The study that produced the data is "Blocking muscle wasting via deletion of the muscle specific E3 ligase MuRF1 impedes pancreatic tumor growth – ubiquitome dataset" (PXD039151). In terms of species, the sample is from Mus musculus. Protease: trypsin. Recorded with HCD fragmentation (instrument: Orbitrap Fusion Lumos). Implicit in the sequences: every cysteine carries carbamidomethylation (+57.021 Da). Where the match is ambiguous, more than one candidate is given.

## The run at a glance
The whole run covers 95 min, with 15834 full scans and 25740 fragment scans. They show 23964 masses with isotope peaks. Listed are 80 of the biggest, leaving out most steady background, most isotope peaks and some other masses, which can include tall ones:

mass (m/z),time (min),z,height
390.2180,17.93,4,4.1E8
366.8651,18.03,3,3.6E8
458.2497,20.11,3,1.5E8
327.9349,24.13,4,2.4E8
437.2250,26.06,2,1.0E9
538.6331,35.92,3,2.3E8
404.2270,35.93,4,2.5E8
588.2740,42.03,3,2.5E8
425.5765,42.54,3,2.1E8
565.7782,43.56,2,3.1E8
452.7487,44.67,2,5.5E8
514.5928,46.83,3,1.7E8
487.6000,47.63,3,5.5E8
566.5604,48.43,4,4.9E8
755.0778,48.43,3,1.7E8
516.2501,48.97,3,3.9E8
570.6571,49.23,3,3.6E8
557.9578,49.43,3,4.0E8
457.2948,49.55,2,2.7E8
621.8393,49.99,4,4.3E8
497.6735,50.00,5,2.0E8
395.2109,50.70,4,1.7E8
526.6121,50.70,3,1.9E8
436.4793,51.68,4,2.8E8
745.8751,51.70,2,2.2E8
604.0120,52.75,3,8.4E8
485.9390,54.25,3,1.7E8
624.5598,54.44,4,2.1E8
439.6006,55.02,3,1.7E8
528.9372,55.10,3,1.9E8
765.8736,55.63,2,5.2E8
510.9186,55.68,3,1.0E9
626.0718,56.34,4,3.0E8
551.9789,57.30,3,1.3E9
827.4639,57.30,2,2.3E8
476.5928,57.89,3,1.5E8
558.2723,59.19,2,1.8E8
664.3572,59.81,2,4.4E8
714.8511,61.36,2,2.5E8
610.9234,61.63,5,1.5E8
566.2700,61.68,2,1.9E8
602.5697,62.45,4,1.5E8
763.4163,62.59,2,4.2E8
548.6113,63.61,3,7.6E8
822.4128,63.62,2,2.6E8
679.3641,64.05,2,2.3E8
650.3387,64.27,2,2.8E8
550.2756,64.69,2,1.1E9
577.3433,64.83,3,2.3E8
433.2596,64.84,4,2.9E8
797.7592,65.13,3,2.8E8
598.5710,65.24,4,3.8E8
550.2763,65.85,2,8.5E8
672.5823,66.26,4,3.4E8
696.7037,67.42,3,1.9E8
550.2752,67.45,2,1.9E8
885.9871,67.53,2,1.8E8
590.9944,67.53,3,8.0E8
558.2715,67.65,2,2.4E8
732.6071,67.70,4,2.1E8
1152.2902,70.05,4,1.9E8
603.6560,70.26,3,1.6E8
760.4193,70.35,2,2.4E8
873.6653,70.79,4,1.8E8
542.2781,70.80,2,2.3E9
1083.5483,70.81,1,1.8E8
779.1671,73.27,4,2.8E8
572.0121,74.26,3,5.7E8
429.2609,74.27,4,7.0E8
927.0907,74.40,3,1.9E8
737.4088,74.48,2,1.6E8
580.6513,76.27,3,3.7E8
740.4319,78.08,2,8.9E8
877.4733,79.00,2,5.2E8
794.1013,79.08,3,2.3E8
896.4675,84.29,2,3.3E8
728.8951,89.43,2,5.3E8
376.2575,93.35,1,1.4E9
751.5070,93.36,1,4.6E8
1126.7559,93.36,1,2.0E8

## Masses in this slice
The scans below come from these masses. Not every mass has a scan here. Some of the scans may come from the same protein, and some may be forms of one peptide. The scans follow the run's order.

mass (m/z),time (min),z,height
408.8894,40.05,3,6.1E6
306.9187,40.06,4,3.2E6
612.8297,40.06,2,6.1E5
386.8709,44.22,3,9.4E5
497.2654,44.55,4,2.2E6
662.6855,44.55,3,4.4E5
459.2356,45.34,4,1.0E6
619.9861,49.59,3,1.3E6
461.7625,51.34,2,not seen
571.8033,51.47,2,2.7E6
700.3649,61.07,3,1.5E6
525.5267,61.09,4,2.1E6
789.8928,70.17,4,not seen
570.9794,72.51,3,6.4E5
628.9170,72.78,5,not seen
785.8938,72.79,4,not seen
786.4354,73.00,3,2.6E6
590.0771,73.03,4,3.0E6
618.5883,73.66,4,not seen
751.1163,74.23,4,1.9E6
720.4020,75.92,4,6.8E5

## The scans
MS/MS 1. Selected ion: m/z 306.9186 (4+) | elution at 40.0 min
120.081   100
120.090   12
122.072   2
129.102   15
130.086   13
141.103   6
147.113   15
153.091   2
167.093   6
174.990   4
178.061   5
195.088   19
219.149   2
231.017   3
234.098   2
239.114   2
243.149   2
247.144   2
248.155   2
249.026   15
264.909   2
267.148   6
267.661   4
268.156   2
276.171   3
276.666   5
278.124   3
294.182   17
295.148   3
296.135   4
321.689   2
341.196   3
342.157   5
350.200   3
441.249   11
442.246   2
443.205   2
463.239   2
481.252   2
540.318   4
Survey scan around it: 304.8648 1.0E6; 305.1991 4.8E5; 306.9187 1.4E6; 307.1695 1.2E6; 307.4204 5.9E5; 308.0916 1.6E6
Rank 1: FGHTK[GG]VFFK (confident, 99%)
From: Myosin-4 (Myh4, Q5SX39) (or a close relative)
Annotation: immonium F = 120.081; y1-18 = 129.102; y1-17 = 130.086; y1 = 147.113; internal GH-28 = 167.093; internal GH = 195.088; internal VF-28 = 219.149; internal HT = 239.114; internal VF = 247.144; y2-18 = 276.171; internal GHT-18 = 278.124; y2 = 294.182; internal GHT = 296.135; b3 = 342.157; y3 = 441.249; b4 = 443.205; internal HTK[GG]-18 = 463.239; internal HTK[GG] = 481.252; y4 = 540.318

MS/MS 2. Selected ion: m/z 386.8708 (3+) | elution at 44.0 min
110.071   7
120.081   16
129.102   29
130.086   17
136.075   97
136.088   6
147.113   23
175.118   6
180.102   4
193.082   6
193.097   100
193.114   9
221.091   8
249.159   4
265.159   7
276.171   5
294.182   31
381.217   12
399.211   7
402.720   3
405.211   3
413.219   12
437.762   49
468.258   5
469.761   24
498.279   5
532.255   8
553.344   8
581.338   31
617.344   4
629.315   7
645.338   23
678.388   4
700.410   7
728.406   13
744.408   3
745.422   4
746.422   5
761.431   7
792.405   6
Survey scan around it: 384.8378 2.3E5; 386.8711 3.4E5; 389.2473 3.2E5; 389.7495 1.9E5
Rank 1: GYLM[Oxidation]RVEFK (confident, 99%)
From: Myosin-4 (Myh4, Q5SX39)
Annotation: immonium F = 120.081; y1-18 = 129.102; y1-17 = 130.086; immonium Y = 136.075; y1 = 147.113; a2 = 193.097; b2 = 221.091; y2-18 = 276.171; y2 = 294.182; y6-64^2 = 381.217; y3-18 = 405.211; y6^2 = 413.219; y7-64^2 = 437.762; y7^2 = 469.761; internal M[Oxidation]RVE = 532.255; y5 = 678.388; y6-64 = 761.431

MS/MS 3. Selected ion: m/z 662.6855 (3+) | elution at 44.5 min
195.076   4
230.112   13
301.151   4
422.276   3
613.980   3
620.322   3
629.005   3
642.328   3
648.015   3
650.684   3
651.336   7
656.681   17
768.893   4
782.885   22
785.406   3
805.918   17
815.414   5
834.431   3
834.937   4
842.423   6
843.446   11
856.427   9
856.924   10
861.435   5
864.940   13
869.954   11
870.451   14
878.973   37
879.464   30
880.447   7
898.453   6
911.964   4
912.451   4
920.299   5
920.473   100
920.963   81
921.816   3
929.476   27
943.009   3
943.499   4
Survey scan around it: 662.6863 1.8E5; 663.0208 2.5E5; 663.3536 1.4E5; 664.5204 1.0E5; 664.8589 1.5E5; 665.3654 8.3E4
Rank 1: TQAVCRGYLMRVEFKK (fairly confident, 90%)
From: Myosin-4 (Myh4, Q5SX39)
Annotation: b2 = 230.112; b3 = 301.151; y3 = 422.276; y15^3 = 629.005; precursor-18^3 = 656.681; b13^2 = 782.885; y12-17^2 = 785.406; y13-18^2 = 834.431; y13-17^2 = 834.937; y13^2 = 843.446; b14^2 = 856.427; b14^2+i = 856.924; y14-18^2 = 869.954; y14-17^2 = 870.451; y14^2 = 878.973; b15-17^2 = 911.964; b15^2 = 920.473; y15^2 = 943.009

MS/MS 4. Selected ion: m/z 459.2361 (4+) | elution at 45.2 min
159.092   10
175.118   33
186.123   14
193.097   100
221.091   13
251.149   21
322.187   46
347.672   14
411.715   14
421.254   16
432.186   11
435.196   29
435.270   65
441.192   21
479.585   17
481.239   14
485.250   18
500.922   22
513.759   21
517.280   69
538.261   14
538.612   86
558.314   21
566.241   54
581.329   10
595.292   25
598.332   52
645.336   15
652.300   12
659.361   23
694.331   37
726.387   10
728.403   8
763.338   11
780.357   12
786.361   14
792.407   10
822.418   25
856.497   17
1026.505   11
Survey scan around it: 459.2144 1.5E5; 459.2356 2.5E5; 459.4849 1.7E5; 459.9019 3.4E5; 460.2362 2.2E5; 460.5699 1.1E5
Rank 1: GYLM[Oxidation]RVEFKKMMER (confident, 99%)
From: Myosin-4 (Myh4, Q5SX39)
Annotation: y1 = 175.118; a2 = 193.097; b2 = 221.091; y5^2 = 347.672; y6^2 = 411.715; y3 = 435.196; y7^2 = 485.250; y11^3 = 500.922; y12^3 = 538.612; y4 = 566.241; y5 = 694.331; y6 = 822.418
Probable co-eluting peptide: HLTEGNQYLFR/3 at m/z 459.90, with b2 = 251.149; y2 = 322.187; y3 = 435.270; b4 = 481.239; b5 = 538.261; y4 = 598.332; b6 = 652.300; y5 = 726.387; b7 = 780.357

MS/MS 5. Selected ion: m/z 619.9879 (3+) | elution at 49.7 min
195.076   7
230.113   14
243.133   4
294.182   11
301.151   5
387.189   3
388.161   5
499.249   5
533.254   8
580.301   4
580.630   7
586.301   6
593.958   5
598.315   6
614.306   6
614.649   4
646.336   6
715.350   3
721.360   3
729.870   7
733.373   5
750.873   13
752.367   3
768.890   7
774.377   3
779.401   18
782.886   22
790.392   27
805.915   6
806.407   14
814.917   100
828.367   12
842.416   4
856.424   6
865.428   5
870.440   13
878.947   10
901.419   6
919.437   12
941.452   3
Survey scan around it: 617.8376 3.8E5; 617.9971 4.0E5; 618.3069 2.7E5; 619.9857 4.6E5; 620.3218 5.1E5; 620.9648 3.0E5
Compared with scan 3, this peptide measures about 128.09 Da lighter. Recurring here: that scan's b2, b3, b13^2 and b14^2. Shifted by that mass, divided by the ion's charge: that scan's y3 to 294.182 (y2 here), y13^2 to 779.401 (y12^2 here), y14^2 to 814.917 (y13^2 here), y15^2 to 878.947 (y14^2 here), y15^3 to 586.301 (y14^3 here).
Rank 1: TQAVCRGYLMRVEFK (confident, 99%)
From: Myosin-4 (Myh4, Q5SX39)
Annotation: b2 = 230.113; y2 = 294.182; b3 = 301.151; b7^2 = 387.189; y14^3 = 586.301; precursor-17^3 = 614.306; y11-17^2 = 721.360; y11^2 = 729.870; b13-17^2 = 774.377; y12^2 = 779.401; b13^2 = 782.886; y13-18^2 = 805.915; y13-17^2 = 806.407; y13^2 = 814.917; b14^2 = 856.424; y14-17^2 = 870.440; y14^2 = 878.947

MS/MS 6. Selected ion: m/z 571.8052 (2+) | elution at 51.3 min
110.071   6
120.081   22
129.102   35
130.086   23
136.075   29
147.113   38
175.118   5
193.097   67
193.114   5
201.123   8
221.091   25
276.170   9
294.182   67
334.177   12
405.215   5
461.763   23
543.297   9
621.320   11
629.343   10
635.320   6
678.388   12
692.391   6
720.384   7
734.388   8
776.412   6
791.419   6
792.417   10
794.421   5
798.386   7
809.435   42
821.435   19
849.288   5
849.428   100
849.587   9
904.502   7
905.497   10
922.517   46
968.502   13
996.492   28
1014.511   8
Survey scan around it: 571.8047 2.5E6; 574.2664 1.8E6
Relative to scan 2, this peptide measures about 15.99 Da lighter. The peaks in common include scan 2's b2, y1, y2 and y5. Moved by the same mass, divided by the ion's charge: that scan's y6^2 to 405.215, y7^2 to 461.763.
Rank 1: GYLMRVEFK (confident, 99%)
From: Myosin-4 (Myh4, Q5SX39)
Annotation: immonium F = 120.081; y1-18 = 129.102; y1-17 = 130.086; immonium Y = 136.075; y1 = 147.113; a2 = 193.097; b2 = 221.091; y2-18 = 276.170; y2 = 294.182; b3 = 334.177; y6^2 = 405.215; y7^2 = 461.763; y8^2 = 543.297; b5 = 621.320; y5 = 678.388; a6 = 692.391; b6 = 720.384; y6-18 = 791.419; y6-17 = 792.417; y6 = 809.435; a7 = 821.435; b7 = 849.428; y7-18 = 904.502; y7-17 = 905.497; y7 = 922.517; a8 = 968.502; b8 = 996.492

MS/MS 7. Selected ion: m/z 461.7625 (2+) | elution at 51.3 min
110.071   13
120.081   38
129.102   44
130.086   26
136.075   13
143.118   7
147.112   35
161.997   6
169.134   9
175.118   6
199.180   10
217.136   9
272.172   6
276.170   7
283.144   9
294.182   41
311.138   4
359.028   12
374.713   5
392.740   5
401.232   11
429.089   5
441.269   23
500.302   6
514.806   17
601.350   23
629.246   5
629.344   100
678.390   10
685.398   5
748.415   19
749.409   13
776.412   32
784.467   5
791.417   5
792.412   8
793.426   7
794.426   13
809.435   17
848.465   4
Against scan 6, this peptide measures about 220.09 Da lighter. The peaks in common include scan 6's y1, y2, y5 and y6. Moved by the same mass: that scan's b5 to 401.232 (b3 here), b6 to 500.302 (b4 here), b7 to 629.344 (b5 here), b8 to 776.412 (b6 here).
Rank 1: LMRVEFK (confident, 99%)
From: Myosin-4 (Myh4, Q5SX39)
Annotation: immonium F = 120.081; y1-18 = 129.102; y1-17 = 130.086; y1 = 147.112; a2 = 217.136; y2-18 = 276.170; y2 = 294.182; b3 = 401.232; b4 = 500.302; a5 = 601.350; b5 = 629.344; y5 = 678.390; a6 = 748.415; b6 = 776.412; y6-18 = 791.417; y6-17 = 792.412; y6 = 809.435

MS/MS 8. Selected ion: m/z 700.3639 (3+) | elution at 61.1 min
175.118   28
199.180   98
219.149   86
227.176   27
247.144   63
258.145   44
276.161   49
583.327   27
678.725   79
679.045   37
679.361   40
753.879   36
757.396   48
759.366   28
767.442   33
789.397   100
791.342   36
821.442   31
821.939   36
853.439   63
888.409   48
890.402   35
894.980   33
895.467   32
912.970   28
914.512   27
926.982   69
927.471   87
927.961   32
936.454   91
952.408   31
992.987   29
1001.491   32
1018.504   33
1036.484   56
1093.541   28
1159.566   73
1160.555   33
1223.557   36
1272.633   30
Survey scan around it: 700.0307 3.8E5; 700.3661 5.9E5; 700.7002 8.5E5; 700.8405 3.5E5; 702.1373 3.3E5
Rank 1: VFFKAGLLGTLEEM[Oxidation]RDEK (fairly confident, 90%)
From: Myosin-4 (Myh4, Q5SX39)
Annotation: a2 = 219.149; b2 = 247.144; y2-18 = 258.145; y13^2 = 753.879; y14-64^2 = 757.396; y6-64 = 759.366; y14^2 = 789.397; y15-64^2 = 821.442; y15-64^2+i = 821.939; y15^2 = 853.439; y7-64 = 888.409; y16-64^2 = 894.980; y16^2 = 926.982; y7 = 952.408; y8-64 = 1001.491; y10-64 = 1159.566; y10 = 1223.557

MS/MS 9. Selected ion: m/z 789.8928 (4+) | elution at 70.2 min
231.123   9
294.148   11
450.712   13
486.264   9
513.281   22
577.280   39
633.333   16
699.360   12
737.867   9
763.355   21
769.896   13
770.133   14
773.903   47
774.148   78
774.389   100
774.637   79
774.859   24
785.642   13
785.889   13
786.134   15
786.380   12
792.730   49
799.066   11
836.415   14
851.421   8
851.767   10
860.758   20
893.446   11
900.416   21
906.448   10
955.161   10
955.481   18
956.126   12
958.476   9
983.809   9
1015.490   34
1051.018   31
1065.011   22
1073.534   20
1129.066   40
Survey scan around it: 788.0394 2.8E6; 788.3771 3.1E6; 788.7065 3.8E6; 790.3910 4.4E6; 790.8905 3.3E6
Rank 1: RESIFCIQYNVRAFMNVKHWPWM[Oxidation]K (fairly confident, 90%)
From: Myosin-4 (Myh4, Q5SX39) (or a close relative)
Annotation: y2 = 294.148; y6^2 = 450.712; b4 = 486.264; y4-64 = 513.281; y4 = 577.280; b5 = 633.333; y5-64 = 699.360; y5 = 763.355; precursor-17^4 = 785.642; precursor-17^4+i = 785.889; precursor-17^4+2i = 786.134; precursor-17^4+3i = 786.380; y6-64 = 836.415; b20^3 = 860.758; y6 = 900.416; b7 = 906.448; b15^2 = 958.476; b16^2 = 1015.490; b17^2 = 1065.011; b18^2 = 1129.066

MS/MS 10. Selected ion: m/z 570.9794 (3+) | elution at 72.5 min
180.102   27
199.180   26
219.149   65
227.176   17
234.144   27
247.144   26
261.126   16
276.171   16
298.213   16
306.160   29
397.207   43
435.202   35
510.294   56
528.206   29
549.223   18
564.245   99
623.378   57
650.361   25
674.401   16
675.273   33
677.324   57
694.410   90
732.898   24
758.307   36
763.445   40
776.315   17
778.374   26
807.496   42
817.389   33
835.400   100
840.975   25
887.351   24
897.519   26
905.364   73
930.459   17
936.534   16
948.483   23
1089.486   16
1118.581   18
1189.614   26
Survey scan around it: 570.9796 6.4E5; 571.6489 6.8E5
Compared with scan 8, this peptide measures about 388.15 Da lighter. Recurring here: that scan's b2. Moved by the same mass, divided by the ion's charge: that scan's y7 to 564.245 (y4 here), y10 to 835.400 (y7 here), y16^2 to 732.898 (y13^2 here).
Rank 1: VFFKAGLLGTLEEMR (confident, 99%)
From: Myosin-4 (Myh4, Q5SX39) (or a close relative)
Annotation: internal LL-28 = 199.180; a2 = 219.149; internal LL = 227.176; b2 = 247.144; internal FK = 276.171; y2 = 306.160; y3 = 435.202; y4 = 564.245; b6 = 650.361; y5 = 677.324; y13^2 = 732.898; b7 = 763.445; y6 = 778.374; y7-18 = 817.389; y7 = 835.400; y8-18 = 930.459; y8 = 948.483; y10 = 1118.581; y11 = 1189.614
Probable co-eluting peptide: AHMGMFTELAILYSK/3 at m/z 571.29, with y2 = 234.144; y3 = 397.207; y4 = 510.294; b5 = 528.206; y5 = 623.378; b6 = 675.273; y6 = 694.410; y7 = 807.496; b8 = 905.364; b10 = 1089.486

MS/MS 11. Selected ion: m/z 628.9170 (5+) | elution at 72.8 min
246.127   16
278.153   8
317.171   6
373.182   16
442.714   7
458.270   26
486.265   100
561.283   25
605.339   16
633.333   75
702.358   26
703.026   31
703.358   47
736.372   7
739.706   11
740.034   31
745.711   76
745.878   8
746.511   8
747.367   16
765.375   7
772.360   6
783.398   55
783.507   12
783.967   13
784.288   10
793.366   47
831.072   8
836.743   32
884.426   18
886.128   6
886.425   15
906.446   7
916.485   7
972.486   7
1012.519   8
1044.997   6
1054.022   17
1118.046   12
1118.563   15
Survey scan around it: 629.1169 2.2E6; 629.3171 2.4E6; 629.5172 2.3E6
Relative to scan 9, the neutral mass is about 15.99 Da lighter. The peaks in common include that scan's b4, b5 and b7. Shifted by that mass, divided by the ion's charge: that scan's y2 to 278.153, y4 to 561.283, y5 to 747.367, y6 to 884.426, y6^2 to 442.714.
Rank 1: RESIFCIQYNVRAFMNVKHWPWMK (confident, 99%)
From: Myosin-4 (Myh4, Q5SX39) (or a close relative)
Annotation: y2 = 278.153; b5^2 = 317.171; b3 = 373.182; y6^2 = 442.714; a4 = 458.270; b4 = 486.265; y4 = 561.283; a5 = 605.339; b5 = 633.333; y16^3 = 703.026; y16^3+i = 703.358; y17^3 = 745.711; y5 = 747.367; y18^3 = 783.398; b6 = 793.366; y19^3 = 836.743; y6 = 884.426; b7 = 906.446; y15^2 = 972.486; y7 = 1012.519; y16^2 = 1054.022; y17^2 = 1118.046

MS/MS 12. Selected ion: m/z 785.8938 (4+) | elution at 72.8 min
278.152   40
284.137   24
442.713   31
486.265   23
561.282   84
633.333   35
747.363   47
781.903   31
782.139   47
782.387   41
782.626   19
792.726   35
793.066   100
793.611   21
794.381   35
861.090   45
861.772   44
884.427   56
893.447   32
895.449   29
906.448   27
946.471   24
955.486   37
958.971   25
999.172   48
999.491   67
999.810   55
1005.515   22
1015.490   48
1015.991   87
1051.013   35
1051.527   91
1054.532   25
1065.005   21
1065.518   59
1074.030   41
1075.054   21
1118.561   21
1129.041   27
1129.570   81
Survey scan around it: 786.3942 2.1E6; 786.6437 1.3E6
The same neutral mass as scan 11, at another charge and at about the same time. The peaks in common include that scan's b4, b5, b7, y2, y4, y5, y6 and y6^2.
Rank 1: RESIFCIQYNVRAFMNVKHWPWMK (fairly confident, 90%)
From: Myosin-4 (Myh4, Q5SX39) (or a close relative)
Annotation: y2 = 278.152; y6^2 = 442.713; b4 = 486.265; y4 = 561.282; b5 = 633.333; y5 = 747.363; y6 = 884.427; b7 = 906.448; b16^2 = 1015.490; b16^2+i = 1015.991

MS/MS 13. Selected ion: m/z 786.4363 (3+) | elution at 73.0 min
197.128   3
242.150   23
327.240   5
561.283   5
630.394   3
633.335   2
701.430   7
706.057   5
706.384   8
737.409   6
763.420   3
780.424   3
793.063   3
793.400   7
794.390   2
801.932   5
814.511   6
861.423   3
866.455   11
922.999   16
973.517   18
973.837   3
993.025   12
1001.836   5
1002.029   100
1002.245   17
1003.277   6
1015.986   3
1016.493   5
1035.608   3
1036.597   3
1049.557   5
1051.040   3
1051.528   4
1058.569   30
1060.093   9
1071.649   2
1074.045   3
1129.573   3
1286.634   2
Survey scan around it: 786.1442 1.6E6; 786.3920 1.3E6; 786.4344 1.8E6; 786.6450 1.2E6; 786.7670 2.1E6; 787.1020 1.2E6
Rank 1: AGLLGTLEEMRDEKLAQLITR (confident, 99%)
From: Myosin-4 (Myh4, Q5SX39)
Annotation: b3 = 242.150; y5 = 630.394; y6 = 701.430; y12^2 = 737.409; precursor-18^3 = 780.424; y13^2 = 801.932; y7 = 814.511; y14^2 = 866.455; y15^2 = 922.999; y16^2 = 973.517; y17-18^2 = 993.025; y17^2 = 1002.029; y18-18^2 = 1049.557; y18^2 = 1058.569; y9 = 1071.649; b12 = 1286.634

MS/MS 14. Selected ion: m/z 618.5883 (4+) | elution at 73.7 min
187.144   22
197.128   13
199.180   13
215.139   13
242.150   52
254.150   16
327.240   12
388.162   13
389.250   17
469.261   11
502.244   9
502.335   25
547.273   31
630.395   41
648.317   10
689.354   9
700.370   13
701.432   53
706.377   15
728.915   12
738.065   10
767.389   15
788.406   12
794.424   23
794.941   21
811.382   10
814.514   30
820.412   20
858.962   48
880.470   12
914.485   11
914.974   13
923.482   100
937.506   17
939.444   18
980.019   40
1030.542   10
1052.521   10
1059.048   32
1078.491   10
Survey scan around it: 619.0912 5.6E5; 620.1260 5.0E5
Against scan 13, this peptide measures about 114.04 Da heavier. The peaks in common include that scan's b3, y5, y6 and y7. Moved by the same mass, divided by the ion's charge: scan 13's y12^2 to 794.424, y13^2 to 858.962, y14^2 to 923.482, y15^2 to 980.019, y16^2 to 1030.542.
Rank 1: AGLLGTLEEMRDEK[GG]LAQLITR (confident, 99%)
From: Myosin-4 (Myh4, Q5SX39)
Annotation: internal TL-28 = 187.144; internal TL-18 = 197.128; internal TL = 215.139; b3 = 242.150; y3 = 389.250; y4 = 502.335; y5 = 630.395; y6 = 701.432; y17^3 = 706.377; y11^2 = 728.915; y12^2 = 794.424; y7 = 814.514; b14-18^2 = 820.412; y13^2 = 858.962; y14-17^2 = 914.974; y14^2 = 923.482; y15^2 = 980.019; y16^2 = 1030.542; y17^2 = 1059.048

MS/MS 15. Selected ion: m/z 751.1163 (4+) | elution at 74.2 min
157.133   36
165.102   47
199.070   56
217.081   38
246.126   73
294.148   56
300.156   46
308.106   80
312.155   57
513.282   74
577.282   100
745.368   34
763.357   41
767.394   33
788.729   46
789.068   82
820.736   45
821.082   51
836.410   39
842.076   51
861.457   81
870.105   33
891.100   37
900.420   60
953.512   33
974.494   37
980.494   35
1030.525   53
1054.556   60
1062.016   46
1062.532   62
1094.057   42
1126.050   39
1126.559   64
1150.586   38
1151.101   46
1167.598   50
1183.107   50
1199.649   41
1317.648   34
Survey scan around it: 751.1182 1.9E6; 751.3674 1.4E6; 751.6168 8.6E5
Rank 1: ESIFCIQYNVRAFMNVKHWPWM[Oxidation]K as its M+1 isotope (fairly confident, 85%) or something unlisted (doubtful, 15%)
From: Myosin-4 (Myh4, Q5SX39) (or a close relative)
Annotation: b2-18 = 199.070; b2 = 217.081; y2 = 294.148; b3-18 = 312.155; y4-64 = 513.282; y4 = 577.282; y5 = 763.357; y18^3 = 788.729; y18^3+i = 789.068; y19^3 = 842.076; y20^3 = 891.100; y6 = 900.420; y15^2 = 980.494; y16^2 = 1062.016; y17-64^2 = 1094.057; y17^2 = 1126.050; y17^2+i = 1126.559

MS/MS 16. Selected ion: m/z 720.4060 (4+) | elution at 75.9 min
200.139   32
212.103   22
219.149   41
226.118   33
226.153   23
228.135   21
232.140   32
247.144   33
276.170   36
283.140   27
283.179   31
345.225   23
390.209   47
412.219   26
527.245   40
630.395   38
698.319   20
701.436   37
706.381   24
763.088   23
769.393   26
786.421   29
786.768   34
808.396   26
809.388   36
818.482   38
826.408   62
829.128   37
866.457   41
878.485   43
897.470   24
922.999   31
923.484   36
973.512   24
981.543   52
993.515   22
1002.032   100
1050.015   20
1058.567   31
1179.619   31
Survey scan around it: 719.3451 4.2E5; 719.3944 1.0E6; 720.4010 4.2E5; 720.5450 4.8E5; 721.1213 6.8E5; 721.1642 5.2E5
Against scan 13, this peptide measures about 521.31 Da heavier. The peaks in common include scan 13's y5, y6, y14^2, y15^2, y16^2, y17^2 and y18^2.
Rank 1: VFFKAGLLGTLEEMRDEKLAQLITR (fairly confident, 90%)
From: Myosin-4 (Myh4, Q5SX39)
Annotation: a2 = 219.149; b2 = 247.144; y2 = 276.170; y5 = 630.395; y6 = 701.436; y21^3 = 786.421; y22^3 = 829.128; y14^2 = 866.457; y15^2 = 922.999; y16^2 = 973.512; y17-17^2 = 993.515; y17^2 = 1002.032; y18^2 = 1058.567

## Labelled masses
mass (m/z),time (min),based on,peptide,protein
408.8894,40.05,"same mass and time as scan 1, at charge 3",FGHTK[GG]VFFK,Myh4 (or a close relative)
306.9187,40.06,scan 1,FGHTK[GG]VFFK,Myh4 (or a close relative)
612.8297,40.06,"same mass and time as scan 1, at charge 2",FGHTK[GG]VFFK,Myh4 (or a close relative)
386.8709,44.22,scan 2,GYLM[Oxidation]RVEFK,Myh4
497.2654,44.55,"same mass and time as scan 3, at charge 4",TQAVCRGYLMRVEFKK,Myh4
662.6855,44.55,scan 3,TQAVCRGYLMRVEFKK,Myh4
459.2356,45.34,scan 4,GYLM[Oxidation]RVEFKKMMER,Myh4
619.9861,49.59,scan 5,TQAVCRGYLMRVEFK,Myh4
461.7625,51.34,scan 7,LMRVEFK,Myh4
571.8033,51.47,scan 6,GYLMRVEFK,Myh4
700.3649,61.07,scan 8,VFFKAGLLGTLEEM[Oxidation]RDEK,Myh4
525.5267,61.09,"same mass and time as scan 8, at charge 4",VFFKAGLLGTLEEM[Oxidation]RDEK,Myh4
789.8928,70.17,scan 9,RESIFCIQYNVRAFMNVKHWPWM[Oxidation]K,Myh4 (or a close relative)
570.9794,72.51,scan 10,VFFKAGLLGTLEEMR,Myh4 (or a close relative)
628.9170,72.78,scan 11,RESIFCIQYNVRAFMNVKHWPWMK,Myh4 (or a close relative)
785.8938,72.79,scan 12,RESIFCIQYNVRAFMNVKHWPWMK,Myh4 (or a close relative)
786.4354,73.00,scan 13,AGLLGTLEEMRDEKLAQLITR,Myh4
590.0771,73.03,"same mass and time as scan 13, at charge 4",AGLLGTLEEMRDEKLAQLITR,Myh4
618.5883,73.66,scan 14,AGLLGTLEEMRDEK[GG]LAQLITR,Myh4
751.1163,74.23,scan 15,ESIFCIQYNVRAFMNVKHWPWM[Oxidation]K as its M+1 isotope,Myh4 (or a close relative)
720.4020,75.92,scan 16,VFFKAGLLGTLEEMRDEKLAQLITR,Myh4

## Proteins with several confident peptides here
- Scans 1, 2, 3, 4, 5, 6, 7, 8, 9, 10, 11, 12, 13, 14, 15 and 16: 12 peptides of Myosin-4 (Myh4, Q5SX39). These scans cover residues 762-835 of its 1939 residues. 4 of the peptides could also come from a close relative.